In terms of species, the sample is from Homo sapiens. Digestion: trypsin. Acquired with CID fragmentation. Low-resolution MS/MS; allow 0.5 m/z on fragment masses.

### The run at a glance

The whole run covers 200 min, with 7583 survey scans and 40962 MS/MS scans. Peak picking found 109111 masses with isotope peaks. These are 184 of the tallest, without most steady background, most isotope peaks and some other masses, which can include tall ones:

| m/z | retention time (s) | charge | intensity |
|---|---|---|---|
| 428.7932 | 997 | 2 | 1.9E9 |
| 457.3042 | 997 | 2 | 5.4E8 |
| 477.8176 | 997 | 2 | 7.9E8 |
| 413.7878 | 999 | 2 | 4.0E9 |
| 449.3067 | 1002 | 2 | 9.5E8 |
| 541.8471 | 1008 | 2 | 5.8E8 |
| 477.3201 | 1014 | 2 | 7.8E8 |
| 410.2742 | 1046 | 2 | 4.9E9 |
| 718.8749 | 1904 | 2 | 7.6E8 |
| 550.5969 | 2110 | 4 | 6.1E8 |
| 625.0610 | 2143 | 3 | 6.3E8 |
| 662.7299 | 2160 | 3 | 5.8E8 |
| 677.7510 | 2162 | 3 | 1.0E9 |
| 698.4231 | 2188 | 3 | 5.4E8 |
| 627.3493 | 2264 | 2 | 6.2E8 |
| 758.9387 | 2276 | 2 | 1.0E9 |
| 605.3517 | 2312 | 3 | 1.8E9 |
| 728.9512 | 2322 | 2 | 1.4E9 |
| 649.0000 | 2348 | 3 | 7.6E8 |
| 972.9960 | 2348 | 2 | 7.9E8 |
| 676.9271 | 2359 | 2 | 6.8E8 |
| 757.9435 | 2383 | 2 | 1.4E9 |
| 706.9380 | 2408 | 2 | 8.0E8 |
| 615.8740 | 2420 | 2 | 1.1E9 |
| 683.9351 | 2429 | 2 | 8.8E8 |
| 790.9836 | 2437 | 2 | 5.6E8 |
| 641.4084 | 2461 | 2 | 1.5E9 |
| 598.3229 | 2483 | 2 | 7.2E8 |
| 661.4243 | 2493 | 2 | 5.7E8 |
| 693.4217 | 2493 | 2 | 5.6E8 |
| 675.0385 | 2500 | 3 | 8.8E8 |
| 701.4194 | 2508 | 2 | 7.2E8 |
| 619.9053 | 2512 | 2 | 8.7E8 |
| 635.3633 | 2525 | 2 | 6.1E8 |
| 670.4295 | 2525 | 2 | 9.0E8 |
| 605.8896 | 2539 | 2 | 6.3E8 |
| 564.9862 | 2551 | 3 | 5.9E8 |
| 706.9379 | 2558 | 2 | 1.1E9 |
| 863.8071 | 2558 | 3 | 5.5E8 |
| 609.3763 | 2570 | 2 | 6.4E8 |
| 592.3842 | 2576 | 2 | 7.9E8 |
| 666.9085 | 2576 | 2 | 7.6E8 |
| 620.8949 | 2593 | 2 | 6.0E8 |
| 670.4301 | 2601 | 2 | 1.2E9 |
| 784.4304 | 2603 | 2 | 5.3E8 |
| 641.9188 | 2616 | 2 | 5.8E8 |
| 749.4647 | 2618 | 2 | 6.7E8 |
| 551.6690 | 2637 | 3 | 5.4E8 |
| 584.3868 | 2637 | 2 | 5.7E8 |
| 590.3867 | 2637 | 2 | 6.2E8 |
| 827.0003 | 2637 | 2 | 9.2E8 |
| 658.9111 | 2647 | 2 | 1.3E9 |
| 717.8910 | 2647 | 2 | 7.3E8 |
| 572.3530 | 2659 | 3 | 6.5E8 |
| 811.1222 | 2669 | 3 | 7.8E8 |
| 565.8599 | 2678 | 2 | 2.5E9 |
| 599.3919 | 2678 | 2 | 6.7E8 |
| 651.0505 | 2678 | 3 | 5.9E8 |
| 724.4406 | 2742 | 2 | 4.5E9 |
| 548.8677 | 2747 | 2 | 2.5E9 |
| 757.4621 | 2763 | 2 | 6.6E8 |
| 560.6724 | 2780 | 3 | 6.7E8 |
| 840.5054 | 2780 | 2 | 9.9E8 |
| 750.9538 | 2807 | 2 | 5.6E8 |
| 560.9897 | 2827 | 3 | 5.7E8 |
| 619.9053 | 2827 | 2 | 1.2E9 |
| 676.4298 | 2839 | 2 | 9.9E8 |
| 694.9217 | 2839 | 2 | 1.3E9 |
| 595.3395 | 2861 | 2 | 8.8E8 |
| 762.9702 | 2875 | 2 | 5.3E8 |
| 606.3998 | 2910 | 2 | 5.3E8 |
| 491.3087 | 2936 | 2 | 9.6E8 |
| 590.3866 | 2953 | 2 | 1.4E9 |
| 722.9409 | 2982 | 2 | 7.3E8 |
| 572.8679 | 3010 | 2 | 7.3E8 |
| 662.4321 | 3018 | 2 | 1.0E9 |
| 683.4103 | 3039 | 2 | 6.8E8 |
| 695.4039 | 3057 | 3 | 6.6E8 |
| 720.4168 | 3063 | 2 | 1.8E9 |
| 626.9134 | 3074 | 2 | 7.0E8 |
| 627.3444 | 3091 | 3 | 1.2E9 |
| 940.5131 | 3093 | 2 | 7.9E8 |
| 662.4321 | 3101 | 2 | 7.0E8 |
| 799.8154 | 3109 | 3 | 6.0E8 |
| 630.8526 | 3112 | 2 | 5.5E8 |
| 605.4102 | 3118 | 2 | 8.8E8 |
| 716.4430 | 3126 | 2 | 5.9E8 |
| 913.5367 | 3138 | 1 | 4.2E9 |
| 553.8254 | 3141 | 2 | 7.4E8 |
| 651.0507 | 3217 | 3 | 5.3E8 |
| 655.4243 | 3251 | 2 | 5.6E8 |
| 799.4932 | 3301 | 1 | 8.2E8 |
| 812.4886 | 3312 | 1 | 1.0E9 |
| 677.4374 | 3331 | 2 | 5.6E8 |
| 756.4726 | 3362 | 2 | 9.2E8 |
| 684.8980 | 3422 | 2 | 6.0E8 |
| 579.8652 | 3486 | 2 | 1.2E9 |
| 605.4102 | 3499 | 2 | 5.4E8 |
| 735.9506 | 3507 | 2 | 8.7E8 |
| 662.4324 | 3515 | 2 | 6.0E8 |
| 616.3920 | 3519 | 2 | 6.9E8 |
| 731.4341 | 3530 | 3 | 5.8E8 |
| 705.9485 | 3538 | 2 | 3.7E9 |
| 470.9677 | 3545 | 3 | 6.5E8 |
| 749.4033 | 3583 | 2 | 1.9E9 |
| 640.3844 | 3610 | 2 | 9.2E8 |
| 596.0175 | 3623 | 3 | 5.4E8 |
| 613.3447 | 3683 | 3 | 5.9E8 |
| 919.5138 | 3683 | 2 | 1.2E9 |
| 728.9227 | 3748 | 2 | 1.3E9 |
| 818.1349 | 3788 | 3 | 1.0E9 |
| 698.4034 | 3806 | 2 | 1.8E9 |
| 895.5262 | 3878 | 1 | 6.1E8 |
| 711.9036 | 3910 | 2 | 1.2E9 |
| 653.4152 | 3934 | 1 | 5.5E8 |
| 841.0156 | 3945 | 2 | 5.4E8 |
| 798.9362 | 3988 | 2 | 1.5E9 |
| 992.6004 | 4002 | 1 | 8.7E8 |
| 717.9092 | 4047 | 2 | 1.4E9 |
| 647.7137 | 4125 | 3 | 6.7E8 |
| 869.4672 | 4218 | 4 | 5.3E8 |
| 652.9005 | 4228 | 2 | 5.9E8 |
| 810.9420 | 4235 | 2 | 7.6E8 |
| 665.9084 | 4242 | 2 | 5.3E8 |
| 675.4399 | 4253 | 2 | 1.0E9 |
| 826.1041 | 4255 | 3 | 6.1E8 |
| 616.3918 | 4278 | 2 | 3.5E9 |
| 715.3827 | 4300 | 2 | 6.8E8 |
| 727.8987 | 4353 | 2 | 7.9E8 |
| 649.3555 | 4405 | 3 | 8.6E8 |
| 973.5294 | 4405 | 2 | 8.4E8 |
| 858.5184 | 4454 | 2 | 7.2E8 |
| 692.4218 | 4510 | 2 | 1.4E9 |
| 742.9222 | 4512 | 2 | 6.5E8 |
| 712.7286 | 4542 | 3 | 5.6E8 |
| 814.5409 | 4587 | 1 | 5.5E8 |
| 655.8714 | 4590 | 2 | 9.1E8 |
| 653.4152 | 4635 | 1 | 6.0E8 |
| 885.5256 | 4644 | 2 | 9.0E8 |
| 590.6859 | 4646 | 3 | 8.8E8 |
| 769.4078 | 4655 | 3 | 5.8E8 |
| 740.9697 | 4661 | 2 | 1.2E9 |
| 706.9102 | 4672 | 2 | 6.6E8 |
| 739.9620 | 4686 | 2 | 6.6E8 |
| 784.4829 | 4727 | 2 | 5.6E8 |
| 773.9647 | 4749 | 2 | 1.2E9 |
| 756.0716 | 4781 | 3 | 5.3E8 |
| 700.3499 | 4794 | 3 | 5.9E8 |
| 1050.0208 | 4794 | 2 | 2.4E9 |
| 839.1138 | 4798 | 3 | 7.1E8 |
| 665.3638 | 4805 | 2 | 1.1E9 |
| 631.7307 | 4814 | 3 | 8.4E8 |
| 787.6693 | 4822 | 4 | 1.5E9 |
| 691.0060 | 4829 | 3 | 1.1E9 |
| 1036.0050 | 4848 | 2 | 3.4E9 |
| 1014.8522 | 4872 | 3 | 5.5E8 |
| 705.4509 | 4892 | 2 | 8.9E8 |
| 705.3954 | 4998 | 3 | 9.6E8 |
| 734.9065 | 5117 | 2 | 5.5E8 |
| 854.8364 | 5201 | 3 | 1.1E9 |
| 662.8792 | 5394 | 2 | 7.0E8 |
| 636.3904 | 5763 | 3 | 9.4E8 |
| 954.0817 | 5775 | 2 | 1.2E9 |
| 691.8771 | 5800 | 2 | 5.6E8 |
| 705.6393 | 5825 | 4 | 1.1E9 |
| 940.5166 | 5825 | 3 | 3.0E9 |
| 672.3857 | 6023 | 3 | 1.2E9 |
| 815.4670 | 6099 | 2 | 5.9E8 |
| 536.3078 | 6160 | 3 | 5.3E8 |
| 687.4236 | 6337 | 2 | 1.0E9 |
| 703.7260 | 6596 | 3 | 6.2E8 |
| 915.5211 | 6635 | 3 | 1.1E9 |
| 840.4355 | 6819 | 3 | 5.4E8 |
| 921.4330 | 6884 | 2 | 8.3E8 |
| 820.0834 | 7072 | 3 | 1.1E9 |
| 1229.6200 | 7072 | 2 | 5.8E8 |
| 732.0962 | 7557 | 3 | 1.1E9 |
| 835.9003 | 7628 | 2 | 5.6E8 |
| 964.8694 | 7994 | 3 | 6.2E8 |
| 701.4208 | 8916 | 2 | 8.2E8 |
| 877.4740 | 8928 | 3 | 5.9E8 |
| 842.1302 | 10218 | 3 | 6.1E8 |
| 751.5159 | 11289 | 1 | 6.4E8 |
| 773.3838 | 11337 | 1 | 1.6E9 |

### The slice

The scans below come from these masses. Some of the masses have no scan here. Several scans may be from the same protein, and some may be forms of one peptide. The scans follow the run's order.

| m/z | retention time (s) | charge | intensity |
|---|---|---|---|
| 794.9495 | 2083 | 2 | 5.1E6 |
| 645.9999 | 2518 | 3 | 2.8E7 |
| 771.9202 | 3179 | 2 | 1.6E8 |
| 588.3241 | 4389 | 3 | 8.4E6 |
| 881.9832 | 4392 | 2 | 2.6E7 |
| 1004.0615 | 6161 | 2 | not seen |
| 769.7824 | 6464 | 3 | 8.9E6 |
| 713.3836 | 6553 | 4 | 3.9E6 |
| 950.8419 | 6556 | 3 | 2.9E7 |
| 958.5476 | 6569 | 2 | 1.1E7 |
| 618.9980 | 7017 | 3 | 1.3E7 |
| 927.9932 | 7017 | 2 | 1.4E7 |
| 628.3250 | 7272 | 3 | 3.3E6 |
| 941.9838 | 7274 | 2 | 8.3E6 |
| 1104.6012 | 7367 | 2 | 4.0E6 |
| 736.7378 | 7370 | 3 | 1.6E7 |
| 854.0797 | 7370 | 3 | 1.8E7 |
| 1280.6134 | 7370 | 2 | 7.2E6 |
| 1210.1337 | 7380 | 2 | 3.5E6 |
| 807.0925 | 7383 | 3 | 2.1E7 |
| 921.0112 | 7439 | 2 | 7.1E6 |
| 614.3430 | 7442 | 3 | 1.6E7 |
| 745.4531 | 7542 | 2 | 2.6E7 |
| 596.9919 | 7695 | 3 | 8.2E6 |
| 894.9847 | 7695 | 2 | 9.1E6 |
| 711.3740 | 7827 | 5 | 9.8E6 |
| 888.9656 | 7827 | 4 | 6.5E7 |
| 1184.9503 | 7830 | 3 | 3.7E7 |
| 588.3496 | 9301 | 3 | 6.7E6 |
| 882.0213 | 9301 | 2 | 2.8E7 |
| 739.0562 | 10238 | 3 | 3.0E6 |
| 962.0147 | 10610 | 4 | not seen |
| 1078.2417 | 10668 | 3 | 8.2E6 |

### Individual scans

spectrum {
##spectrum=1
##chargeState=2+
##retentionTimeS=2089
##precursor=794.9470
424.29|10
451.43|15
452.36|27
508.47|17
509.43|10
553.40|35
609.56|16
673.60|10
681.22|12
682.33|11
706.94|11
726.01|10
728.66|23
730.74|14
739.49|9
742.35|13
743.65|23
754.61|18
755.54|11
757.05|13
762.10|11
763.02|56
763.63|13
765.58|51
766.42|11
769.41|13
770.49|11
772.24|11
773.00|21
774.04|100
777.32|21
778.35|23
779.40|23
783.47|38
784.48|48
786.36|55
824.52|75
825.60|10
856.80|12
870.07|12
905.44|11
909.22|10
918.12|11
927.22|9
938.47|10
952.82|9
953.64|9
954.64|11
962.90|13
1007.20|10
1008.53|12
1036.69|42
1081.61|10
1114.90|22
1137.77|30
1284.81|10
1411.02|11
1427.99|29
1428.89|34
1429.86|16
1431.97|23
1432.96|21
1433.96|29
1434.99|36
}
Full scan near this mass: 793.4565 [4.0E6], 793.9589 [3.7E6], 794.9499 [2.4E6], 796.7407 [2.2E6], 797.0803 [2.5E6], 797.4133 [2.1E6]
Marked peaks: y1+ +K(+304.21) (451.43), y2+ +G (508.47), y3+ +T (609.56), y5+ +SQ (824.52), y7+ +PD (1036.69), y8+ +T (1137.77), b1+ +(+304.21)-F (452.36), b2+ +T (553.40), b4+ +PD (765.58), b7+ +SQT (1081.61), a1+ (424.29), parent-H2O++ (786.36), b4+ 13C (766.42), y5+ 13C (825.60)
Suggested sequence: (+304.21)-FTPDSQTGK(+304.21) 55%; else another sequence or form 45%

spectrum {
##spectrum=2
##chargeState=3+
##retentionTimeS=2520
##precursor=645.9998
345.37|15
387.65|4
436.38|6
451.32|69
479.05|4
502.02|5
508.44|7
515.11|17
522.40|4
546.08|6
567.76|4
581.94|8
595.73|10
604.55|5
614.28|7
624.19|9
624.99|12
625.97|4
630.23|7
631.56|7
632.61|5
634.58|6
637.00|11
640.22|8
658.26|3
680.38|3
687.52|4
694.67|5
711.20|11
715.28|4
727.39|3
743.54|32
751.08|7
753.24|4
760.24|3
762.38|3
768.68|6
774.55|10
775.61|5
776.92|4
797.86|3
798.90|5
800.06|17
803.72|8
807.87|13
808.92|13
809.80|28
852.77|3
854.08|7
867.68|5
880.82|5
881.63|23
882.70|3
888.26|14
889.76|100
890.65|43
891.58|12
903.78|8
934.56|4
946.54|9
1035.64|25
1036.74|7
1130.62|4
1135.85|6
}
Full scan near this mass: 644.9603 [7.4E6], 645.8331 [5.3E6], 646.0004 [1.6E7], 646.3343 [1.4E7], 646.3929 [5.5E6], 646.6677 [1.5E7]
Marked peaks: y3+ +LYR (451.32), y6+ +PPE (774.55), y7+ +C(+57.02) (934.56), y8+ +T (1035.64), y10++ +PD (624.19), y12++ +PR (751.08), b1+ +(+304.21)-M (436.38), b3++ +PR (345.37), b6++ +PDT (502.02), b7++ +C(+57.02) (581.94), b10++ +PPE (743.54), b11++ +L (800.06), b12++ +Y (881.63), y6+ 13C (775.61), y8+ 13C (1036.74)
Suggested sequence: (+304.21)-MPRPDTC(+57.02)PPELYR 99%

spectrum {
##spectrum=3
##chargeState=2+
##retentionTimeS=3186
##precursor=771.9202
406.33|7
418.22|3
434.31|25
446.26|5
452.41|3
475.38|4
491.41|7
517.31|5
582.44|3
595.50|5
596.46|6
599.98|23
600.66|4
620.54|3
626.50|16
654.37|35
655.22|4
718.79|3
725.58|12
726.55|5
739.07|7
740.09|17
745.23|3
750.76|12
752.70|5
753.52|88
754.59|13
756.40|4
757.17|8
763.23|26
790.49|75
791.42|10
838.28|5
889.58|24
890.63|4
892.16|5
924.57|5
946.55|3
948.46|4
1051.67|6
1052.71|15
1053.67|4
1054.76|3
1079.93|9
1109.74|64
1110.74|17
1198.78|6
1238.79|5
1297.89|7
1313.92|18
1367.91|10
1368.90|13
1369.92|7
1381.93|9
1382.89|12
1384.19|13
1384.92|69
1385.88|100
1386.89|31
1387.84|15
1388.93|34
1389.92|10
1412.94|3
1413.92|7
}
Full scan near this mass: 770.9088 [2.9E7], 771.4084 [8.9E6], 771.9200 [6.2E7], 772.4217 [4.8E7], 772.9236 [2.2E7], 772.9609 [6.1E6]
Marked peaks: y7+ (790.49), y8+ +V (889.58), y9+ +Y (1052.71), y10+ +G (1109.74), b1+ +(+304.21)-E (434.31), b2+ +G (491.41), b3+ +Y (654.37), b4+ +V (753.52), b7+ +PSN (1051.67), b8+ +F (1198.78), b9+ +V (1297.89), b10+ +A (1368.90), y4-NH3+ (475.38), a1+ (406.33), a3+ (626.50), a4+ (725.58), parent-H2O++ (763.23), b3+ 13C (655.22), b4+ 13C (754.59), y7+ 13C (791.42), y8+ 13C (890.63), y9+ 13C (1053.67), y10+ 13C (1110.74), b10+ 13C (1369.92)
Suggested sequence: (+304.21)-EGYVPSNFVAR 99%

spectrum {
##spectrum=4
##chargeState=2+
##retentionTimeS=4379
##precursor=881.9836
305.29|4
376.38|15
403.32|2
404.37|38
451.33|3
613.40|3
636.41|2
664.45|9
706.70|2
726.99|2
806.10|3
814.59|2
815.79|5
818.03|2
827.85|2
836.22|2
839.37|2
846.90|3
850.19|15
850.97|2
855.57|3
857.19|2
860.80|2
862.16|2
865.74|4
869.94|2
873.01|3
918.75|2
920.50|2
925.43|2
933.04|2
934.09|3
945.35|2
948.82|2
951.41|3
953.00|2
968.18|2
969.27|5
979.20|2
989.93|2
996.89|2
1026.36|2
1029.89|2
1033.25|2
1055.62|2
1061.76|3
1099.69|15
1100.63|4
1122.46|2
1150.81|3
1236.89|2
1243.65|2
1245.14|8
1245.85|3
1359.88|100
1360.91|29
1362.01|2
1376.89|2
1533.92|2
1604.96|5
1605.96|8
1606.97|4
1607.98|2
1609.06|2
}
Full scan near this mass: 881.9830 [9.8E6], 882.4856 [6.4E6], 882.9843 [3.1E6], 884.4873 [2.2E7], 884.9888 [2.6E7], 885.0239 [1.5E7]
Marked peaks: y5+ (613.40), y10+ (1099.69), y12+ +PY (1359.88), b1+ +(+304.21)-V (404.37), b3+ +PY (664.45), b8+ (1150.81), a1+ (376.38), a3+ (636.41), y10+ 13C (1100.63), y12+ 13C (1360.91)
Suggested sequence: (+304.21)-VPYPGMSNPEVIR 99%

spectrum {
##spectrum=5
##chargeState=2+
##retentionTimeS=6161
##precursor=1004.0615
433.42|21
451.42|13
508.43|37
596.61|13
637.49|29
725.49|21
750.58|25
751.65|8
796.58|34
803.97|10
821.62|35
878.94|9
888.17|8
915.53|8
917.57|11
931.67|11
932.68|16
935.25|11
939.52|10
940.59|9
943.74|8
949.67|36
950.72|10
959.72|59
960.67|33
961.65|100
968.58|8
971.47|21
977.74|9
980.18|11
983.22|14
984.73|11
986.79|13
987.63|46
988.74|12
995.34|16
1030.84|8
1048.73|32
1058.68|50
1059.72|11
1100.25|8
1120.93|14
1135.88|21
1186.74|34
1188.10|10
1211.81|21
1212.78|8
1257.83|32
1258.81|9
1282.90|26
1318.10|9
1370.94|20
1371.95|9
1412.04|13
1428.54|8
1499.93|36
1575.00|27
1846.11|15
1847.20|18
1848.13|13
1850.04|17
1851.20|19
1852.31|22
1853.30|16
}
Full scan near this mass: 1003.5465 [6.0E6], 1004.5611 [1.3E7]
Marked peaks: y1+ +K(+304.21) (451.42), y2+ +G (508.43), y3+ +E (637.49), y4+ +L (750.58), y5+ +A (821.62), y6+ +Q (949.67), y7+ +V (1048.73), y8+ +Y (1211.81), y9+ +A (1282.90), y10+ +E (1412.04), y11+ +Y (1575.00), b1+ +(+304.21)-Q (433.42), b3+ +YE (725.49), b4+ +A (796.58), b5+ +Y (959.72), b6+ +V (1058.68), b7+ +Q (1186.74), b8+ +A (1257.83), b9+ +L (1370.94), b10+ +E (1499.93), y6-NH3+ (932.68), y6-H2O+ or a5+ (931.67), parent-H2O++ (995.34), y4+ 13C (751.65), y6+ 13C (950.72), b5+ 13C (960.67), b6+ 13C (1059.72), y8+ 13C (1212.78), b8+ 13C (1258.81), b9+ 13C (1371.95)
Suggested sequence: (+304.21)-QYEAYVQALEGK(+304.21) 99%

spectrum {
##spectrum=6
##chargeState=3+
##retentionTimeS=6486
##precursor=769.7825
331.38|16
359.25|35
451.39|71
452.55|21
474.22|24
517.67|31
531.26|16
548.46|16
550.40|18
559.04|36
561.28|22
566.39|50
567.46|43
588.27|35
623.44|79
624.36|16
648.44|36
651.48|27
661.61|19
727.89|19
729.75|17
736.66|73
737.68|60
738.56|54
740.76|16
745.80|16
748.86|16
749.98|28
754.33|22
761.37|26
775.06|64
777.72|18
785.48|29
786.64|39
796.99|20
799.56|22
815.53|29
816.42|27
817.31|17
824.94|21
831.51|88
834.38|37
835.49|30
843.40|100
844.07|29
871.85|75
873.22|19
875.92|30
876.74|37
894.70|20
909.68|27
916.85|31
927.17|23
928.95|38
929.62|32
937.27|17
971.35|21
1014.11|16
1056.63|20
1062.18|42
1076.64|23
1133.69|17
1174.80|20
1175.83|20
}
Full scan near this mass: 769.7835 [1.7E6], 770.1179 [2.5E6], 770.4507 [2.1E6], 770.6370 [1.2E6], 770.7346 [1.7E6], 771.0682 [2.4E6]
Marked peaks: y1+ +K(+304.21) (451.39), y2+ +D (566.39), y3+ +G (623.44), y8+ (1174.80), y8++ (588.27), b7+ (1133.69), b11++ (786.64), b12++ +I (843.40), b13++ +G (871.85), b14++ +D (928.95), b11-H2O++ (777.72), a3+ (648.44), y4+ or b10++ (736.66), y1+ 13C (452.55), y3+ 13C (624.36)
Suggested sequence: K(+304.21)NEGLTWPELVIGDK(+304.21) 85%; else (+304.21)-KNEGLTWPELVIGDK(+304.21) 10%

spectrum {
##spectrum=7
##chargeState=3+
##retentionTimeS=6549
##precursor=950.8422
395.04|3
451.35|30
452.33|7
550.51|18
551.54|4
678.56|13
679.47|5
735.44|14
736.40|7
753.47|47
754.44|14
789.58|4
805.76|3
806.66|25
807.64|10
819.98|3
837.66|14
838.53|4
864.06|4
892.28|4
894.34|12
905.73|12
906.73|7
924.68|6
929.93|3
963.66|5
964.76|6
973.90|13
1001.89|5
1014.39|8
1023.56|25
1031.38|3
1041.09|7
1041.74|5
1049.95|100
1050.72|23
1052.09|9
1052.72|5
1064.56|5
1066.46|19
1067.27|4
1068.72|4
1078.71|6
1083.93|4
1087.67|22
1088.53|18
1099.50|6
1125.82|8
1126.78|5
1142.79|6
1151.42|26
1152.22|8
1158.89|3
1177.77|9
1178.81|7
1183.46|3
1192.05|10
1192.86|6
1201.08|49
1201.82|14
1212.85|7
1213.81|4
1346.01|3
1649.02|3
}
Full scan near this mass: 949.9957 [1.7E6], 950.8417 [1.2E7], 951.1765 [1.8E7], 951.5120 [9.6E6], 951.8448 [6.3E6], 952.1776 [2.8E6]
Marked peaks: y2+ +VK(+304.21) (550.51), y3+ +Q (678.56), y4+ +Q (806.66), y5+ +V (905.73), y6+ +Y (1068.72), y7+ +G (1125.82), y8+ +S (1212.85), y12++ (837.66), y13++ +L (894.34), y16++ +PLT (1049.95), y17++ +V (1099.50), b7+ (753.47), b9+ +PL (963.66), b10+ +T (1064.56), b11+ +L (1177.77), b15++ (819.98), b17++ +SG (892.28), b18++ +Y (973.90), b21++ +VQQ (1151.42), b22++ +V (1201.08), y4-NH3+ (789.58), b7-H2O+ (735.44), b18-H2O++ (964.76), y1+ or b4-NH3+ (451.35), y2+ 13C (551.54), y3+ 13C (679.47), b7+ 13C (754.44), y4+ 13C (807.64), y5+ 13C (906.73), y7+ 13C (1126.78), b11+ 13C (1178.81), y8+ 13C (1213.81)
Suggested sequence: THTQDAVPLTLGQEFSGYVQQVK(+304.21) 99%

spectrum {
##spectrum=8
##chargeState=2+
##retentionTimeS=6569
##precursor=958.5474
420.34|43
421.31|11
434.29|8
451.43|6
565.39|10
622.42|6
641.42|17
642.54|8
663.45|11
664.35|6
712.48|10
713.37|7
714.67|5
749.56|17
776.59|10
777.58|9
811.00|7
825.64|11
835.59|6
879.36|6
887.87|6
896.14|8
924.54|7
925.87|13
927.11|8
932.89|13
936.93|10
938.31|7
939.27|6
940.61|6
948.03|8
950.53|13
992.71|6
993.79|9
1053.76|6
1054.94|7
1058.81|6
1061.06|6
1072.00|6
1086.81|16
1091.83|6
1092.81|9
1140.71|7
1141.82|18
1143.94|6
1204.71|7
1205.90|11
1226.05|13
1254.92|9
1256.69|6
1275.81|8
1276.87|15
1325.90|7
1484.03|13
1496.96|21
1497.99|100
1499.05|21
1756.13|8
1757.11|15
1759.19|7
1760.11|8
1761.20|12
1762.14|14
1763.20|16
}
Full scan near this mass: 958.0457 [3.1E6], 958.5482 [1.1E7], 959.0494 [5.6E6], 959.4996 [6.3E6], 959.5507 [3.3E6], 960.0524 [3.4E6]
Marked peaks: y6+ (641.42), y7+ +A (712.48), y8+ +L (825.64), y9+ +V (924.54), y10+ +E (1053.76), y11+ +S (1140.71), b1+ +(+304.21)-E (434.29), b4+ +SAA (663.45), b5+ +L (776.59), b7+ +SE (992.71), b8+ +V (1091.83), b9+ +L (1204.71), b10+ +A (1275.81), a6+ (835.59), y6+ 13C (642.54)
Suggested sequence: (+304.21)-ESAALSEVLAGPLAQR 90%

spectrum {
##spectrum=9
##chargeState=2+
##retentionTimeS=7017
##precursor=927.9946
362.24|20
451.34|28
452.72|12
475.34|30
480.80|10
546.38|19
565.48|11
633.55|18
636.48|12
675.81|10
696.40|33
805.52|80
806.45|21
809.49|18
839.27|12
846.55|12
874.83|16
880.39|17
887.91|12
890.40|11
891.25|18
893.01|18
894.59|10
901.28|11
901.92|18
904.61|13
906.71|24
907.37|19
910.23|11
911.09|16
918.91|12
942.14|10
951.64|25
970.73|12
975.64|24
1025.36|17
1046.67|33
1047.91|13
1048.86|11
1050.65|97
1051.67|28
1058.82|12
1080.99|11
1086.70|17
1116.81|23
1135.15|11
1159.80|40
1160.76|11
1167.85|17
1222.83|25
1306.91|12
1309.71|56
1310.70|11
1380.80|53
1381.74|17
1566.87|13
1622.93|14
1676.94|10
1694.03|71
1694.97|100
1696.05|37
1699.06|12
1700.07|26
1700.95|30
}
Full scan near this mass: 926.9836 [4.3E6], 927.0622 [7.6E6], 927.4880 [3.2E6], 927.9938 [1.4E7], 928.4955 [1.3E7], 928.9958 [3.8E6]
Marked peaks: y5+ (696.40), y6+ +I (809.49), y7+ +A (880.39), y8+ +A (951.64), y9+ +V (1050.65), y11+ +GD (1222.83), y12+ +S (1309.71), y13+ +A (1380.80), b1+ +(+304.21)-G (362.24), b2+ +L (475.34), b3+ +A (546.38), b4+ +S (633.55), b6+ +GD (805.52), b7+ +V (904.61), b8+ +A (975.64), b9+ +A (1046.67), b10+ +I (1159.80), b11+ +F (1306.91), b13+ +ME (1566.87), parent-H2O++ (918.91), b6+ 13C (806.45), y9+ 13C (1051.67), b10+ 13C (1160.76), y12+ 13C (1310.70), y13+ 13C (1381.74)
Suggested sequence: (+304.21)-GLASGDVAAIFMENR 99%

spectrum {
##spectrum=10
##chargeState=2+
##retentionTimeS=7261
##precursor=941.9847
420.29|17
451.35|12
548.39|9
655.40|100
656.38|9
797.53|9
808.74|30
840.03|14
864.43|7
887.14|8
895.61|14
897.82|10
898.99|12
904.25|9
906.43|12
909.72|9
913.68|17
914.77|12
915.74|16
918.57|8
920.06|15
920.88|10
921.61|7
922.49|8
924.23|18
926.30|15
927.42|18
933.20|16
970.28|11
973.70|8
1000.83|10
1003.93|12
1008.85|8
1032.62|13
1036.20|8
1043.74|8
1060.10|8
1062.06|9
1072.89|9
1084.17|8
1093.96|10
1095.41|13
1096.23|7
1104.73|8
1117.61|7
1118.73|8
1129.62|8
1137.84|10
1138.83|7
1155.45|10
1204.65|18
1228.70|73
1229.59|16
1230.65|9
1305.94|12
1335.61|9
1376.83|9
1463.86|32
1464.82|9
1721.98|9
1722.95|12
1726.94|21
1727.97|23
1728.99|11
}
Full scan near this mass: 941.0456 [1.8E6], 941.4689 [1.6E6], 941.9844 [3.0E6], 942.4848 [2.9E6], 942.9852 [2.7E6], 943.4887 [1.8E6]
Marked peaks: y3+ +YLR (451.35), y5+ +FG (655.40), y9+ (1117.61), y10+ +S (1204.65), y12+ +AT (1376.83), y13+ +S (1463.86), b1+ +(+304.21)-D (420.29), b6+ (913.68), b9+ +SLD (1228.70), b6-H2O+ (895.61), parent-H2O++ (933.20), y5+ 13C (656.38), b6+ 13C (914.77), b9+ 13C (1229.59), y13+ 13C (1464.82)
Suggested sequence: (+304.21)-DSATSFSLDFGYLR 99%

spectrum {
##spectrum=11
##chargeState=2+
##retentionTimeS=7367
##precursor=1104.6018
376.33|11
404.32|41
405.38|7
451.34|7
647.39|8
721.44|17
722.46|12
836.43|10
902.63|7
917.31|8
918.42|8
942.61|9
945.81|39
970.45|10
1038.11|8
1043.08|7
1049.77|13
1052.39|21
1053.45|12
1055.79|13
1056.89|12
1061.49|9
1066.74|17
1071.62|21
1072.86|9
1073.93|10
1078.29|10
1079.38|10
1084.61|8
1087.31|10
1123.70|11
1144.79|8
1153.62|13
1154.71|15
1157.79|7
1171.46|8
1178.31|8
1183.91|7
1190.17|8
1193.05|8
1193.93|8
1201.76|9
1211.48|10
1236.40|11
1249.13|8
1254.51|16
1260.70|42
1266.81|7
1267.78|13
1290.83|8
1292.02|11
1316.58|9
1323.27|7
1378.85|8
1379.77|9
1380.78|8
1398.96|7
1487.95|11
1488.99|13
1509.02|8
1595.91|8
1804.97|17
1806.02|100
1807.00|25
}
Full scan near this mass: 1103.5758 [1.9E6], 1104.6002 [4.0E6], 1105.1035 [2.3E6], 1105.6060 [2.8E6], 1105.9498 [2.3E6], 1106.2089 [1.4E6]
Marked peaks: y6+ (721.44), y7+ +D (836.43), y9+ +SE (1052.39), y10+ +T (1153.62), y11+ +L (1266.81), y12+ +L (1379.77), y16+ (1804.97), b1+ +(+304.21)-V (404.32), b6+ (942.61), b7+ +L (1055.79), b11+ (1487.95), a1+ (376.33), b1+ 13C (405.38), y9+ 13C (1053.45), y12+ 13C (1380.78)
Suggested sequence: (+304.21)-VPLSQLLTSEDMTVSQR 90%

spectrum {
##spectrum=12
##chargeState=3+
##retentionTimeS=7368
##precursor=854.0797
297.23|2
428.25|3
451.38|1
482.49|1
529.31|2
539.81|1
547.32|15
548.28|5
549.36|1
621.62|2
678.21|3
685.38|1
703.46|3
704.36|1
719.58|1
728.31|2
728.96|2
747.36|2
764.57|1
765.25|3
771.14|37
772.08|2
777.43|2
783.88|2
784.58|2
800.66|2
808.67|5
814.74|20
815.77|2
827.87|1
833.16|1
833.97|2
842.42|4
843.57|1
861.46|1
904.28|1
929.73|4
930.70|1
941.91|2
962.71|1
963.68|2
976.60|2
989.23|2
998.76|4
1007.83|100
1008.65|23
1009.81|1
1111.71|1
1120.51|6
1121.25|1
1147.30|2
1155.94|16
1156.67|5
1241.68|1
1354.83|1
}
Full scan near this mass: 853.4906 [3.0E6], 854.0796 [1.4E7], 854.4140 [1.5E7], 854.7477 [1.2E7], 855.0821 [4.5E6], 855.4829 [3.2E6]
Marked peaks: y5+ (547.32), y6+ +R (703.46), y9+ +DGT (976.60), b9++ (728.31), b13++ (929.73), b14++ +R (1007.83), b16++ +PQ (1120.51), b17++ +A (1155.94), y6+ 13C (704.36)
Suggested sequence: (+304.21)-GWTQWYDLTEDGTRPQAMT 99%

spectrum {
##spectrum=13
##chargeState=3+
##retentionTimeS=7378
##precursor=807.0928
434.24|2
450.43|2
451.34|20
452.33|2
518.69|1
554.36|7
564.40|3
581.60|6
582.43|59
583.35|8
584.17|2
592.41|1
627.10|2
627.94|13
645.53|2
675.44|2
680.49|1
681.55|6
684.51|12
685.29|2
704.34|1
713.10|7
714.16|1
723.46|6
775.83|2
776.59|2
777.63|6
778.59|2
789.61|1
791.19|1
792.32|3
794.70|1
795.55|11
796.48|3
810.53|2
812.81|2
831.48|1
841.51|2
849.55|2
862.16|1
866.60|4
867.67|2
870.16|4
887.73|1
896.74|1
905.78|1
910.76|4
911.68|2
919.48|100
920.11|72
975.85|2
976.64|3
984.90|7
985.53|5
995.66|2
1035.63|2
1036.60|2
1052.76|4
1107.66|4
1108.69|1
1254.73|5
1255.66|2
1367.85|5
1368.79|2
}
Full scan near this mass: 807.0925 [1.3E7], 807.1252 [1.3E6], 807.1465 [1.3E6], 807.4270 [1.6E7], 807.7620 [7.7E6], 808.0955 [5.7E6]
Marked peaks: y1+ +K(+304.21) (451.34), y2+ +M (582.43), y3+ +V (681.55), y4+ +N (795.55), y5+ +A (866.60), y7+ +GE (1052.76), b4+ (723.46), b7+ +SPE (1036.60), b8+ +A (1107.66), b8++ (554.36), b9+ +F (1254.73), b9++ (627.94), b10+ +L (1367.85), b10++ (684.51), b11++ +G (713.10), b14++ +EAN (870.16), b15++ +V (919.48), y7-NH3+ (1035.63), y1+ 13C (452.33), y5+ 13C (867.67), b8+ 13C (1108.69), b9+ 13C (1255.66), b10+ 13C (1368.79)
Suggested sequence: (+304.21)-EGTMSPEAFLGEANVMK(+304.21) 99%

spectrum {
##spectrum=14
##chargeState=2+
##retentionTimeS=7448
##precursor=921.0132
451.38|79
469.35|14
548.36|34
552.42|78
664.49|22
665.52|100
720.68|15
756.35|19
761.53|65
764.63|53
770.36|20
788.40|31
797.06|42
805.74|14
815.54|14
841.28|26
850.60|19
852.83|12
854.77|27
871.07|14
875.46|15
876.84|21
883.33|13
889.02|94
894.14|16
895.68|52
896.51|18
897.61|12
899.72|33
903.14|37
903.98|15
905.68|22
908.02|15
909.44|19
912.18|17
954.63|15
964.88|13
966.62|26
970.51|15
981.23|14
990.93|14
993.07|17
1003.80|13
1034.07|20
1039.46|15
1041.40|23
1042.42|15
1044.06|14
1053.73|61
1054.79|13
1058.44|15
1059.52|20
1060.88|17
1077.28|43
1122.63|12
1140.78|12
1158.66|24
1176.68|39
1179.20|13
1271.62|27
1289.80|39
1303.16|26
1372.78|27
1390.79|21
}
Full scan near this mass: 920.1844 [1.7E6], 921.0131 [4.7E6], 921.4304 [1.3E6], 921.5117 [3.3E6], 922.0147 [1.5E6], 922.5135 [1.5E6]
Marked peaks: y1+ +K(+304.21) (451.38), y2+ +T (552.42), y3+ +L (665.52), y4+ +V (764.63), y5+ +M (895.68), y6+ +A (966.62), y7+ +S (1053.73), y11++ (761.53), y12++ +A (797.06), b7+ (788.40), b8+ +S (875.46), b11+ +AMV (1176.68), b12+ +L (1289.80), b13+ +T (1390.79), b7-H2O+ (770.36), b10-H2O+ (1059.52), b11-H2O+ (1158.66), b12-H2O+ (1271.62), b13-H2O+ (1372.78), parent-H2O++ (912.18), y5+ 13C (896.51), y7+ 13C (1054.79)
Suggested sequence: TFAPEEISAMVLTK(+304.21) 99%

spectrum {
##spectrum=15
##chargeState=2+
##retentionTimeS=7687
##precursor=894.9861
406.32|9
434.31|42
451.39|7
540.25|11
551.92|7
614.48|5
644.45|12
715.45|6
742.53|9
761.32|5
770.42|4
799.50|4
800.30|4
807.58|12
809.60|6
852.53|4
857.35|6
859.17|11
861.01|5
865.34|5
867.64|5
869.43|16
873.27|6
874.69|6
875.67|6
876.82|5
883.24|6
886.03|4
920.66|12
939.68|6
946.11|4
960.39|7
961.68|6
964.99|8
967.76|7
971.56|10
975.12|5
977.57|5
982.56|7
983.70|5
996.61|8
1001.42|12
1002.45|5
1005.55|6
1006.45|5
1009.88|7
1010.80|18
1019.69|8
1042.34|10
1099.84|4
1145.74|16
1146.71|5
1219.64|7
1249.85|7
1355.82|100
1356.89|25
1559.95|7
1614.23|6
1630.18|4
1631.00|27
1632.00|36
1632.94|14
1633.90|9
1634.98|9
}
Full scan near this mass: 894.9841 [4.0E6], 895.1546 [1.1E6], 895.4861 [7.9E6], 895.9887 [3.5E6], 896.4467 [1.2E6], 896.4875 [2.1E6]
Marked peaks: y4+ (540.25), y6+ +TE (770.42), y7+ +V (869.43), y8+ +I (982.56), y9+ +Y (1145.74), y11+ +PI (1355.82), b1+ +(+304.21)-E (434.31), b3+ +PI (644.45), b4+ +Y (807.58), b5+ +I (920.66), b6+ +V (1019.69), b8+ +TE (1249.85), y7-NH3+ (852.53), a1+ (406.32), parent-H2O++ (886.03), y8+ 13C (983.70), y9+ 13C (1146.71), y11+ 13C (1356.89)
Suggested sequence: (+304.21)-EPIYIVTEYMAR 99%

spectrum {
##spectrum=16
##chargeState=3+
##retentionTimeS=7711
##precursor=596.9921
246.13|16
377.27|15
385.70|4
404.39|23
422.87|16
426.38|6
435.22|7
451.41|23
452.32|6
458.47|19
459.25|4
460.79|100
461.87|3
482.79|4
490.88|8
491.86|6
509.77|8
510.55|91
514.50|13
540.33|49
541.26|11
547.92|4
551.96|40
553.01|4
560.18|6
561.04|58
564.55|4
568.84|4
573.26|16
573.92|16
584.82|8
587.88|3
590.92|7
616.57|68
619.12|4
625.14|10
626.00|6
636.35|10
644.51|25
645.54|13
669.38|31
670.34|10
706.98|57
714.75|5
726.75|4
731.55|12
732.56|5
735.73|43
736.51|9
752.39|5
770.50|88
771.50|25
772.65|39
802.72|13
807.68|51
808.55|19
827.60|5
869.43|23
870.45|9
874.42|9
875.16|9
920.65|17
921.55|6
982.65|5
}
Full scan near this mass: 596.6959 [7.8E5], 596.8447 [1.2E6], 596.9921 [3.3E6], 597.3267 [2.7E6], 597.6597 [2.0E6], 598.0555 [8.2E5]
Same neutral mass as scan 15, at another charge and at about the same time. Shared peaks include scan 15's b3+, b5+, y4+, y6+, y7+ and y8+.
Marked peaks: y2+ +AR (246.13), y3+ +M (377.27), y4+ +Y (540.33), y5+ +E (669.38), y6+ +T (770.50), y6++ (385.70), y7+ +V (869.43), y7++ (435.22), y8+ +I (982.65), y9++ +Y (573.26), b3+ +(+304.21)-EPI (644.51), b5+ +YI (920.65), b5++ (460.79), b6++ +V (510.55), b7++ +T (561.04), b9++ +EY (706.98), b10++ +M (772.65), y6-H2O+ (752.39), y7-H2O++ (426.38), y8-H2O++ (482.79), b7-H2O++ (551.96), b8-H2O++ or a3+ (616.57), y4+ 13C (541.26), b3+ 13C (645.54), y5+ 13C (670.34), y6+ 13C (771.50), y7+ 13C (870.45), b5+ 13C (921.55)
Suggested sequence: (+304.21)-EPIYIVTEYMAR 99%

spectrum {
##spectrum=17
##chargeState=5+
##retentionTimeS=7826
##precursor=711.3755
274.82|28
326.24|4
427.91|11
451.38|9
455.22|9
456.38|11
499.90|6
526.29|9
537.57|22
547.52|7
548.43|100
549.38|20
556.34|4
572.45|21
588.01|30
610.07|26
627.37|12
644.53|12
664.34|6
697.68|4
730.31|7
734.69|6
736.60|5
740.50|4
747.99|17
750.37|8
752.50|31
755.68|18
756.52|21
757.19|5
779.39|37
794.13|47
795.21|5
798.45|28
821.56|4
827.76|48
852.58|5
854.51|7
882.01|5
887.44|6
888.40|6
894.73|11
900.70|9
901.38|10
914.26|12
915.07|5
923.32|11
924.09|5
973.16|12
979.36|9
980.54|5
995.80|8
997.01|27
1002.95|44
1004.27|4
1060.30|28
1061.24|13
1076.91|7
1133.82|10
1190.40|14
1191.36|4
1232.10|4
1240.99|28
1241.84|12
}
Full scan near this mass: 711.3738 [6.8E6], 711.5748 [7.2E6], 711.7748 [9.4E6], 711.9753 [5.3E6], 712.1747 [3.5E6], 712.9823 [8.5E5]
Marked peaks: y1+ +K(+304.21) (451.38), y2+ +P (548.43), y2++ (274.82), y7++ (537.57), y8++ +T (588.01), y9++ +L (644.53), y17+++ (779.39), y18+++ +G (798.45), y19+++ +Y (852.58), y21+++ +GS (900.70), b4+ (755.68), b5+ +V (854.51), b5++ (427.91), b11++ (736.60), b14++ +PEE (914.26), b15++ +Y (995.80), b17++ +EF (1133.82), b18++ +L (1190.40), b19++ +T (1240.99), b16++ or y25+++ (1060.30), y2+ 13C (549.38)
Suggested sequence: (+304.21)-ATFMVGSYGPRPEEYEFLTPVEEAPK(+304.21) 99%

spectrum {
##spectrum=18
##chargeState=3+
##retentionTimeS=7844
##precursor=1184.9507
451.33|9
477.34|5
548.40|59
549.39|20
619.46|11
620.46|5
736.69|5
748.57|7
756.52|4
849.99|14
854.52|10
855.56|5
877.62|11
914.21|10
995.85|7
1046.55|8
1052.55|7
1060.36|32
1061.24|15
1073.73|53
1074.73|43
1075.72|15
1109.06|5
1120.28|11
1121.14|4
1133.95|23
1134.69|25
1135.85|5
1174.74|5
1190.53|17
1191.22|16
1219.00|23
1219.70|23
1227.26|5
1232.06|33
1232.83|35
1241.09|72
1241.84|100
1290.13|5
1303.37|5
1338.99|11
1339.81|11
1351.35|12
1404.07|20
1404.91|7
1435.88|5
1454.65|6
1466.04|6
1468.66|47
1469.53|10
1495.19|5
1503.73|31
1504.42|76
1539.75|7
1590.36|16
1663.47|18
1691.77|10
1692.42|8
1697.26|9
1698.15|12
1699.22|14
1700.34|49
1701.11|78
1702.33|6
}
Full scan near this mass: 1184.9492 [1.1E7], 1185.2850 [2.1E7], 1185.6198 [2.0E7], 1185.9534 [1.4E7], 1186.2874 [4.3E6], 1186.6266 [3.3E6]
The same neutral mass as scan 17, at another charge and at about the same time. Recurring here: that scan's b11++, b14++, b15++, b17++, b18++, b19++, y1+ and y2+.
Marked peaks: y1+ +K(+304.21) (451.33), y2+ +P (548.40), y3+ +A (619.46), y4+ +E (748.57), y5+ +E (877.62), y7+ +PV (1073.73), y8+ +T (1174.74), b2+ +(+304.21)-AT (477.34), b5+ +FMV (854.52), b11++ (736.69), b13+ +PE (1698.15), b14++ +E (914.21), b15++ +Y (995.85), b16++ +E (1060.36), b17++ +F (1133.95), b18++ +L (1190.53), b19++ +T (1241.09), b21++ +PV (1338.99), y2+ 13C (549.39), y3+ 13C (620.46), b5+ 13C (855.56), y7+ 13C (1074.73), b13+ 13C (1699.22)
Suggested sequence: (+304.21)-ATFMVGSYGPRPEEYEFLTPVEEAPK(+304.21) 99%

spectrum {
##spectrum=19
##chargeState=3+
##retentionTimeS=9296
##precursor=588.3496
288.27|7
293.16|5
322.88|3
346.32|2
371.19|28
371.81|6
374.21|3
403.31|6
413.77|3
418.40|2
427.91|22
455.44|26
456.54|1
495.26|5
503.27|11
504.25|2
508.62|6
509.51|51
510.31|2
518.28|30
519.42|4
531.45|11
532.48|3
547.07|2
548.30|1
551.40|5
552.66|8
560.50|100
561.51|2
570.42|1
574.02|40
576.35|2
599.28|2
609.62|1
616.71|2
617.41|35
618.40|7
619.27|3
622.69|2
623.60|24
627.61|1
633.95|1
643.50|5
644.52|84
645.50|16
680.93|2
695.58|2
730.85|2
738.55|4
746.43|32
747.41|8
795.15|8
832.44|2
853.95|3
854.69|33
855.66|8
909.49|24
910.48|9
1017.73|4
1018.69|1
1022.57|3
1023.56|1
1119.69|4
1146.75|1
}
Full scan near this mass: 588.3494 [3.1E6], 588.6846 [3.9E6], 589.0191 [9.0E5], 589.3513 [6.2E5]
Marked peaks: y2+ +LR (288.27), y3+ +D (403.31), y4+ +D (518.28), y5+ +V (617.41), y6+ +E (746.43), y7+ +Y (909.49), y7++ (455.44), y8+ +L (1022.57), y9+ +P (1119.69), y9++ (560.50), b1+ +(+304.21)-I (418.40), b2+ +L (531.45), b3+ +L (644.52), b5+ +PL (854.69), b5++ (427.91), b6+ +Y (1017.73), b6++ (509.51), b7+ +E (1146.75), b7++ (574.02), b8++ +V (623.60), b10++ +DD (738.55), b11++ +L (795.15), y9-H2O++ (551.40), y4+ 13C (519.42), b2+ 13C (532.48), y5+ 13C (618.40), b3+ 13C (645.50), y6+ 13C (747.41), b5+ 13C (855.66), y7+ 13C (910.48), b6+ 13C (1018.69), y8+ 13C (1023.56)
Suggested sequence: (+304.21)-ILLPLYEVDDLR 99%

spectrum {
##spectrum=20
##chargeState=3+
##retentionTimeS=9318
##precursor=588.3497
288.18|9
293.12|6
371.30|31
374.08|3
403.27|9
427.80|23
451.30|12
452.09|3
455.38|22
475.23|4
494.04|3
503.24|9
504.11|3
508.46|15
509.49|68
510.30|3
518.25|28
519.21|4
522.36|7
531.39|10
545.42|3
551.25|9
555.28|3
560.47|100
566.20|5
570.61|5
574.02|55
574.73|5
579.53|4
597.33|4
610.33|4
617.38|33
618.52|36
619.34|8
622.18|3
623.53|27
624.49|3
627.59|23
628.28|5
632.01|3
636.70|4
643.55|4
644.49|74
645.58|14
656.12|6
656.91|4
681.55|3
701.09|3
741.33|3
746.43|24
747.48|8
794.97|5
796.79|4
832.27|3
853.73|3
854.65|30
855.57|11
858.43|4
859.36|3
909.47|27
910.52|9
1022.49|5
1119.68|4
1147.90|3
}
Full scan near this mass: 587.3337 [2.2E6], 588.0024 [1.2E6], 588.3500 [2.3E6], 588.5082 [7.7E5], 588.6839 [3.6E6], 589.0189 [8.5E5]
Same precursor as scan 19 and at about the same time. Shared peaks include that scan's y4+, y5+, y6+, y7+, y7++, y8+, y9+ and y9++.
Marked peaks: y2+ +LR (288.18), y3+ +D (403.27), y4+ +D (518.25), y5+ +V (617.38), y6+ +E (746.43), y7+ +Y (909.47), y7++ (455.38), y8+ +L (1022.49), y9+ +P (1119.68), y9++ (560.47), b2+ +(+304.21)-IL (531.39), b3+ +L (644.49), b4++ +P (371.30), b5+ +L (854.65), b5++ (427.80), b6++ +Y (509.49), b7++ +E (574.02), b8++ +V (623.53), b11++ +DDL (794.97), y9-H2O++ (551.25), y4+ 13C (519.21), b3+ 13C (645.58), y6+ 13C (747.48), b5+ 13C (855.57), y7+ 13C (910.52)
Suggested sequence: (+304.21)-ILLPLYEVDDLR 99%

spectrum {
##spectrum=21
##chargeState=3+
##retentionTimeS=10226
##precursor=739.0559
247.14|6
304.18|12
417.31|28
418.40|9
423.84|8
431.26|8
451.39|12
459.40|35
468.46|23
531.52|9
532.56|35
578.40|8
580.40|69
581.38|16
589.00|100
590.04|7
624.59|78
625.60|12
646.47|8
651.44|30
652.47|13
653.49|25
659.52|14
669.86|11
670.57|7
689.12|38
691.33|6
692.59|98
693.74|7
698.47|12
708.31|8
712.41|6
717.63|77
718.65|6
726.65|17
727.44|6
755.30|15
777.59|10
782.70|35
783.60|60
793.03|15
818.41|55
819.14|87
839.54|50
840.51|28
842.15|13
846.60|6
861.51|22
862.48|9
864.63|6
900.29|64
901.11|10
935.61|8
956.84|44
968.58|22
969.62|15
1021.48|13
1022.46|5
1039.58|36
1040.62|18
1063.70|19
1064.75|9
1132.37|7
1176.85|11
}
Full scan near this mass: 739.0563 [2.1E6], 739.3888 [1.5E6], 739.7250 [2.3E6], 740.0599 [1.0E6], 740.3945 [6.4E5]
Marked peaks: y2+ +ER (304.18), y3+ +I (417.31), y4+ +Y (580.40), y5+ +A (651.44), y7+ +GM (839.54), y8+ +E (968.58), y9+ +A (1039.58), b2+ +(+304.21)-LI (531.52), b3+ +D (646.47), b4+ +M (777.59), b5+ +S (864.63), b6+ +A (935.61), b6++ (468.46), b7+ +Q (1063.70), b7++ (532.56), b8+ +I (1176.85), b8++ (589.00), b9++ +A (624.59), b10++ +E (689.12), b11++ +G (717.63), b13++ +MA (818.41), b14++ +Y (900.29), b15++ +I (956.84), b5-H2O+ (846.60), b16++ or y9-H2O+ (1021.48), y4+ 13C (581.38), y5+ 13C (652.47), y7+ 13C (840.51), y8+ 13C (969.62), y9+ 13C (1040.62), b7+ 13C (1064.75)
Suggested sequence: (+304.21)-LIDMSAQIAEGMAYIER 99%

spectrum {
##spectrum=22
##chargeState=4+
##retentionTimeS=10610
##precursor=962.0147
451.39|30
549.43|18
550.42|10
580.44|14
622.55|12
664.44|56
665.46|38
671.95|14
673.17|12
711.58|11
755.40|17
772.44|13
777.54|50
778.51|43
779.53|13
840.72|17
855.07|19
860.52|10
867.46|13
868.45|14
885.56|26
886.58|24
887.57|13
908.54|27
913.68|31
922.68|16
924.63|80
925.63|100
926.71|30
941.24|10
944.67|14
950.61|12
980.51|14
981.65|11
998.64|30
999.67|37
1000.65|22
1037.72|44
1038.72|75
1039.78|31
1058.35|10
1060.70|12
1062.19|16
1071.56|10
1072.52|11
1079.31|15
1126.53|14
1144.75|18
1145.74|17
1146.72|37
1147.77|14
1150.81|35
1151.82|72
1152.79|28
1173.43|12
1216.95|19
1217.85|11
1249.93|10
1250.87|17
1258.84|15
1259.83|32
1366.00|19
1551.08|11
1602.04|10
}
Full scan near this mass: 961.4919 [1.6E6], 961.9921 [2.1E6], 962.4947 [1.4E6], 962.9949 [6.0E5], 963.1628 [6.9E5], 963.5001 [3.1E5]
Marked peaks: y1+ +K(+304.21) (451.39), y14++ (922.68), y19++ (1173.43), y20++ +S (1216.95), b8+ (1144.75), y6-H2O+ (950.61), b5-NH3+ (772.44), b7-NH3+ (998.64), b6-NH3+ or b15-H2O++ (885.56), b18++ or y17++ (1058.35)
Suggested sequence: (+304.21)-ATLQALLEVVASDDGDVLDSFQTSPSTESLK(+304.21) 60%; else another sequence or form 40%

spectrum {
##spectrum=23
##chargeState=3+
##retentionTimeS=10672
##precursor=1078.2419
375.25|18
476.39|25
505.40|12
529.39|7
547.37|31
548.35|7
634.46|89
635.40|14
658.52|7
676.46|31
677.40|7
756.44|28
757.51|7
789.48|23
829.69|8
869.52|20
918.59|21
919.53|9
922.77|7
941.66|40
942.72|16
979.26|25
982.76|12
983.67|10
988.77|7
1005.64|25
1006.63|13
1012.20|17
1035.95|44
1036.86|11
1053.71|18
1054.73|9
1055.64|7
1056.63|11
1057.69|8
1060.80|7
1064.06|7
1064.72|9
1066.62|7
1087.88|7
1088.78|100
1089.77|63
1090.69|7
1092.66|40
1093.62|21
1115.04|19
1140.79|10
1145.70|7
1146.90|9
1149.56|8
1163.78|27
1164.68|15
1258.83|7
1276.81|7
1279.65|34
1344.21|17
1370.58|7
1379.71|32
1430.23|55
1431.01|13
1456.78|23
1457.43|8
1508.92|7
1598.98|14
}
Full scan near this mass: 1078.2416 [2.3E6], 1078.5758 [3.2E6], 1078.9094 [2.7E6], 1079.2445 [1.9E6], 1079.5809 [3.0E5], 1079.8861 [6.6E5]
Marked peaks: y3+ +AER (375.25), y4+ +T (476.39), y5+ +A (547.37), y6+ +E (676.46), y7+ +L (789.48), y8+ +E (918.59), y9+ +S (1005.64), y10+ +S (1092.66), y11+ +A (1163.78), y12+ +L (1276.81), y21++ (1146.90), b2+ +(+304.21)-SL (505.40), b3+ +E (634.46), b6+ +PPL (941.66), b7+ +F (1088.78), b12++ (829.69), b14++ +GE (922.77), b15++ +L (979.26), b16++ +L (1035.95), b18++ +AS (1115.04), b21++ +SEL (1279.65), b23++ +EA (1379.71), b24++ +T (1430.23), y5-H2O+ (529.39), y6-H2O+ (658.52), y11-H2O+ (1145.70), y12-H2O+ (1258.83), b23-H2O++ (1370.58), a7+ (1060.80), y5+ 13C (548.35), b3+ 13C (635.40), y6+ 13C (677.40), y8+ 13C (919.53), b6+ 13C (942.72), y9+ 13C (1006.63), b7+ 13C (1089.77), y10+ 13C (1093.62), y11+ 13C (1164.68)
Suggested sequence: (+304.21)-SLEPPLFPPDLFGELLASSELEATAER 99%

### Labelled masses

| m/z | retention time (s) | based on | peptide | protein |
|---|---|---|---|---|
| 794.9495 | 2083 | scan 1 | (+304.21)-FTPDSQTGK(+304.21) (uncertain) | WTAP, if the peptide is right |
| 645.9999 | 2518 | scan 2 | (+304.21)-MPRPDTC(+57.02)PPELYR | BLK |
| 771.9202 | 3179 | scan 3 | (+304.21)-EGYVPSNFVAR | BLK |
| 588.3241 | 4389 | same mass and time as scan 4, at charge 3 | (+304.21)-VPYPGMSNPEVIR | BLK |
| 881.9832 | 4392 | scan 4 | (+304.21)-VPYPGMSNPEVIR | BLK |
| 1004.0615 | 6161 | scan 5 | (+304.21)-QYEAYVQALEGK(+304.21) | WTAP |
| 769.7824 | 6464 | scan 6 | K(+304.21)NEGLTWPELVIGDK(+304.21) (site uncertain) | NUDCD1 |
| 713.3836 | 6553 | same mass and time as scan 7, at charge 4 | THTQDAVPLTLGQEFSGYVQQVK(+304.21) | FH |
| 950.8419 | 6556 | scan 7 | THTQDAVPLTLGQEFSGYVQQVK(+304.21) | FH |
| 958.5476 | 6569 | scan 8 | (+304.21)-ESAALSEVLAGPLAQR | ARHGAP4 |
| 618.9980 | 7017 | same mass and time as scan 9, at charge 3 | (+304.21)-GLASGDVAAIFMENR | SLC27A4 |
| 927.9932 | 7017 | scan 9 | (+304.21)-GLASGDVAAIFMENR | SLC27A4 |
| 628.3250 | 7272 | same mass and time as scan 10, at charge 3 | (+304.21)-DSATSFSLDFGYLR | AICDA |
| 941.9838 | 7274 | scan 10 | (+304.21)-DSATSFSLDFGYLR | AICDA |
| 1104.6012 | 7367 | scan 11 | (+304.21)-VPLSQLLTSEDMTVSQR | ESYT2 |
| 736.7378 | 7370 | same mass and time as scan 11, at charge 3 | (+304.21)-VPLSQLLTSEDMTVSQR | ESYT2 |
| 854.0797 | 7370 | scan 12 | (+304.21)-GWTQWYDLTEDGTRPQAMT | ESYT2 |
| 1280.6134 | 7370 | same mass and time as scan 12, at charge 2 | (+304.21)-GWTQWYDLTEDGTRPQAMT | ESYT2 |
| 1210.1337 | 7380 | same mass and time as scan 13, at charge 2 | (+304.21)-EGTMSPEAFLGEANVMK(+304.21) | BLK |
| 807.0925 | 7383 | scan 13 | (+304.21)-EGTMSPEAFLGEANVMK(+304.21) | BLK |
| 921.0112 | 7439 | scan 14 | TFAPEEISAMVLTK(+304.21) | HSPA5 |
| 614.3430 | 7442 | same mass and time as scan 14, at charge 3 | TFAPEEISAMVLTK(+304.21) | HSPA5 |
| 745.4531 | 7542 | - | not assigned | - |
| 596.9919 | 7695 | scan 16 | (+304.21)-EPIYIVTEYMAR | BLK |
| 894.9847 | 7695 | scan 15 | (+304.21)-EPIYIVTEYMAR | BLK |
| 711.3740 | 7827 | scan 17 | (+304.21)-ATFMVGSYGPRPEEYEFLTPVEEAPK(+304.21) | ARHGDIB |
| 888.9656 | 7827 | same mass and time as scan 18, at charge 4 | (+304.21)-ATFMVGSYGPRPEEYEFLTPVEEAPK(+304.21) | ARHGDIB |
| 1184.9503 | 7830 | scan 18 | (+304.21)-ATFMVGSYGPRPEEYEFLTPVEEAPK(+304.21) | ARHGDIB |
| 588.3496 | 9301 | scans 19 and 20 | (+304.21)-ILLPLYEVDDLR | AICDA |
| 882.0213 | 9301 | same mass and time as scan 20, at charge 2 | (+304.21)-ILLPLYEVDDLR | AICDA |
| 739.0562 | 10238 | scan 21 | (+304.21)-LIDMSAQIAEGMAYIER | BLK |
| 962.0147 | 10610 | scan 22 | (+304.21)-ATLQALLEVVASDDGDVLDSFQTSPSTESLK(+304.21) (uncertain) | ARHGAP4, if the peptide is right |
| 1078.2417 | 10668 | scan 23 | (+304.21)-SLEPPLFPPDLFGELLASSELEATAER | ARHGAP4 |

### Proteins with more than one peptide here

- Scans 2, 3, 4, 13, 15, 16 and 21: 6 peptides of Tyrosine-protein kinase Blk (BLK, P51451). These scans cover residues 105-115, 273-289, 306-317, 337-353, 434-446 and 454-466 of its 505 residues.
- Scans 8 and 23: 2 peptides of Rho GTPase-activating protein 4 (ARHGAP4, P98171). These scans cover residues 116-131 and 587-613 of its 946 residues. Scan 22 may belong here too.
- Scans 10, 19 and 20: 2 peptides of Single-stranded DNA cytosine deaminase (AICDA, Q9GZX7). These scans cover residues 37-50 and 179-190 of its 198 residues.
- Scans 11 and 12: 2 peptides of Extended synaptotagmin-2 (ESYT2, A0FGR8). These scans cover residues 618-634 and 903-921 of its 921 residues.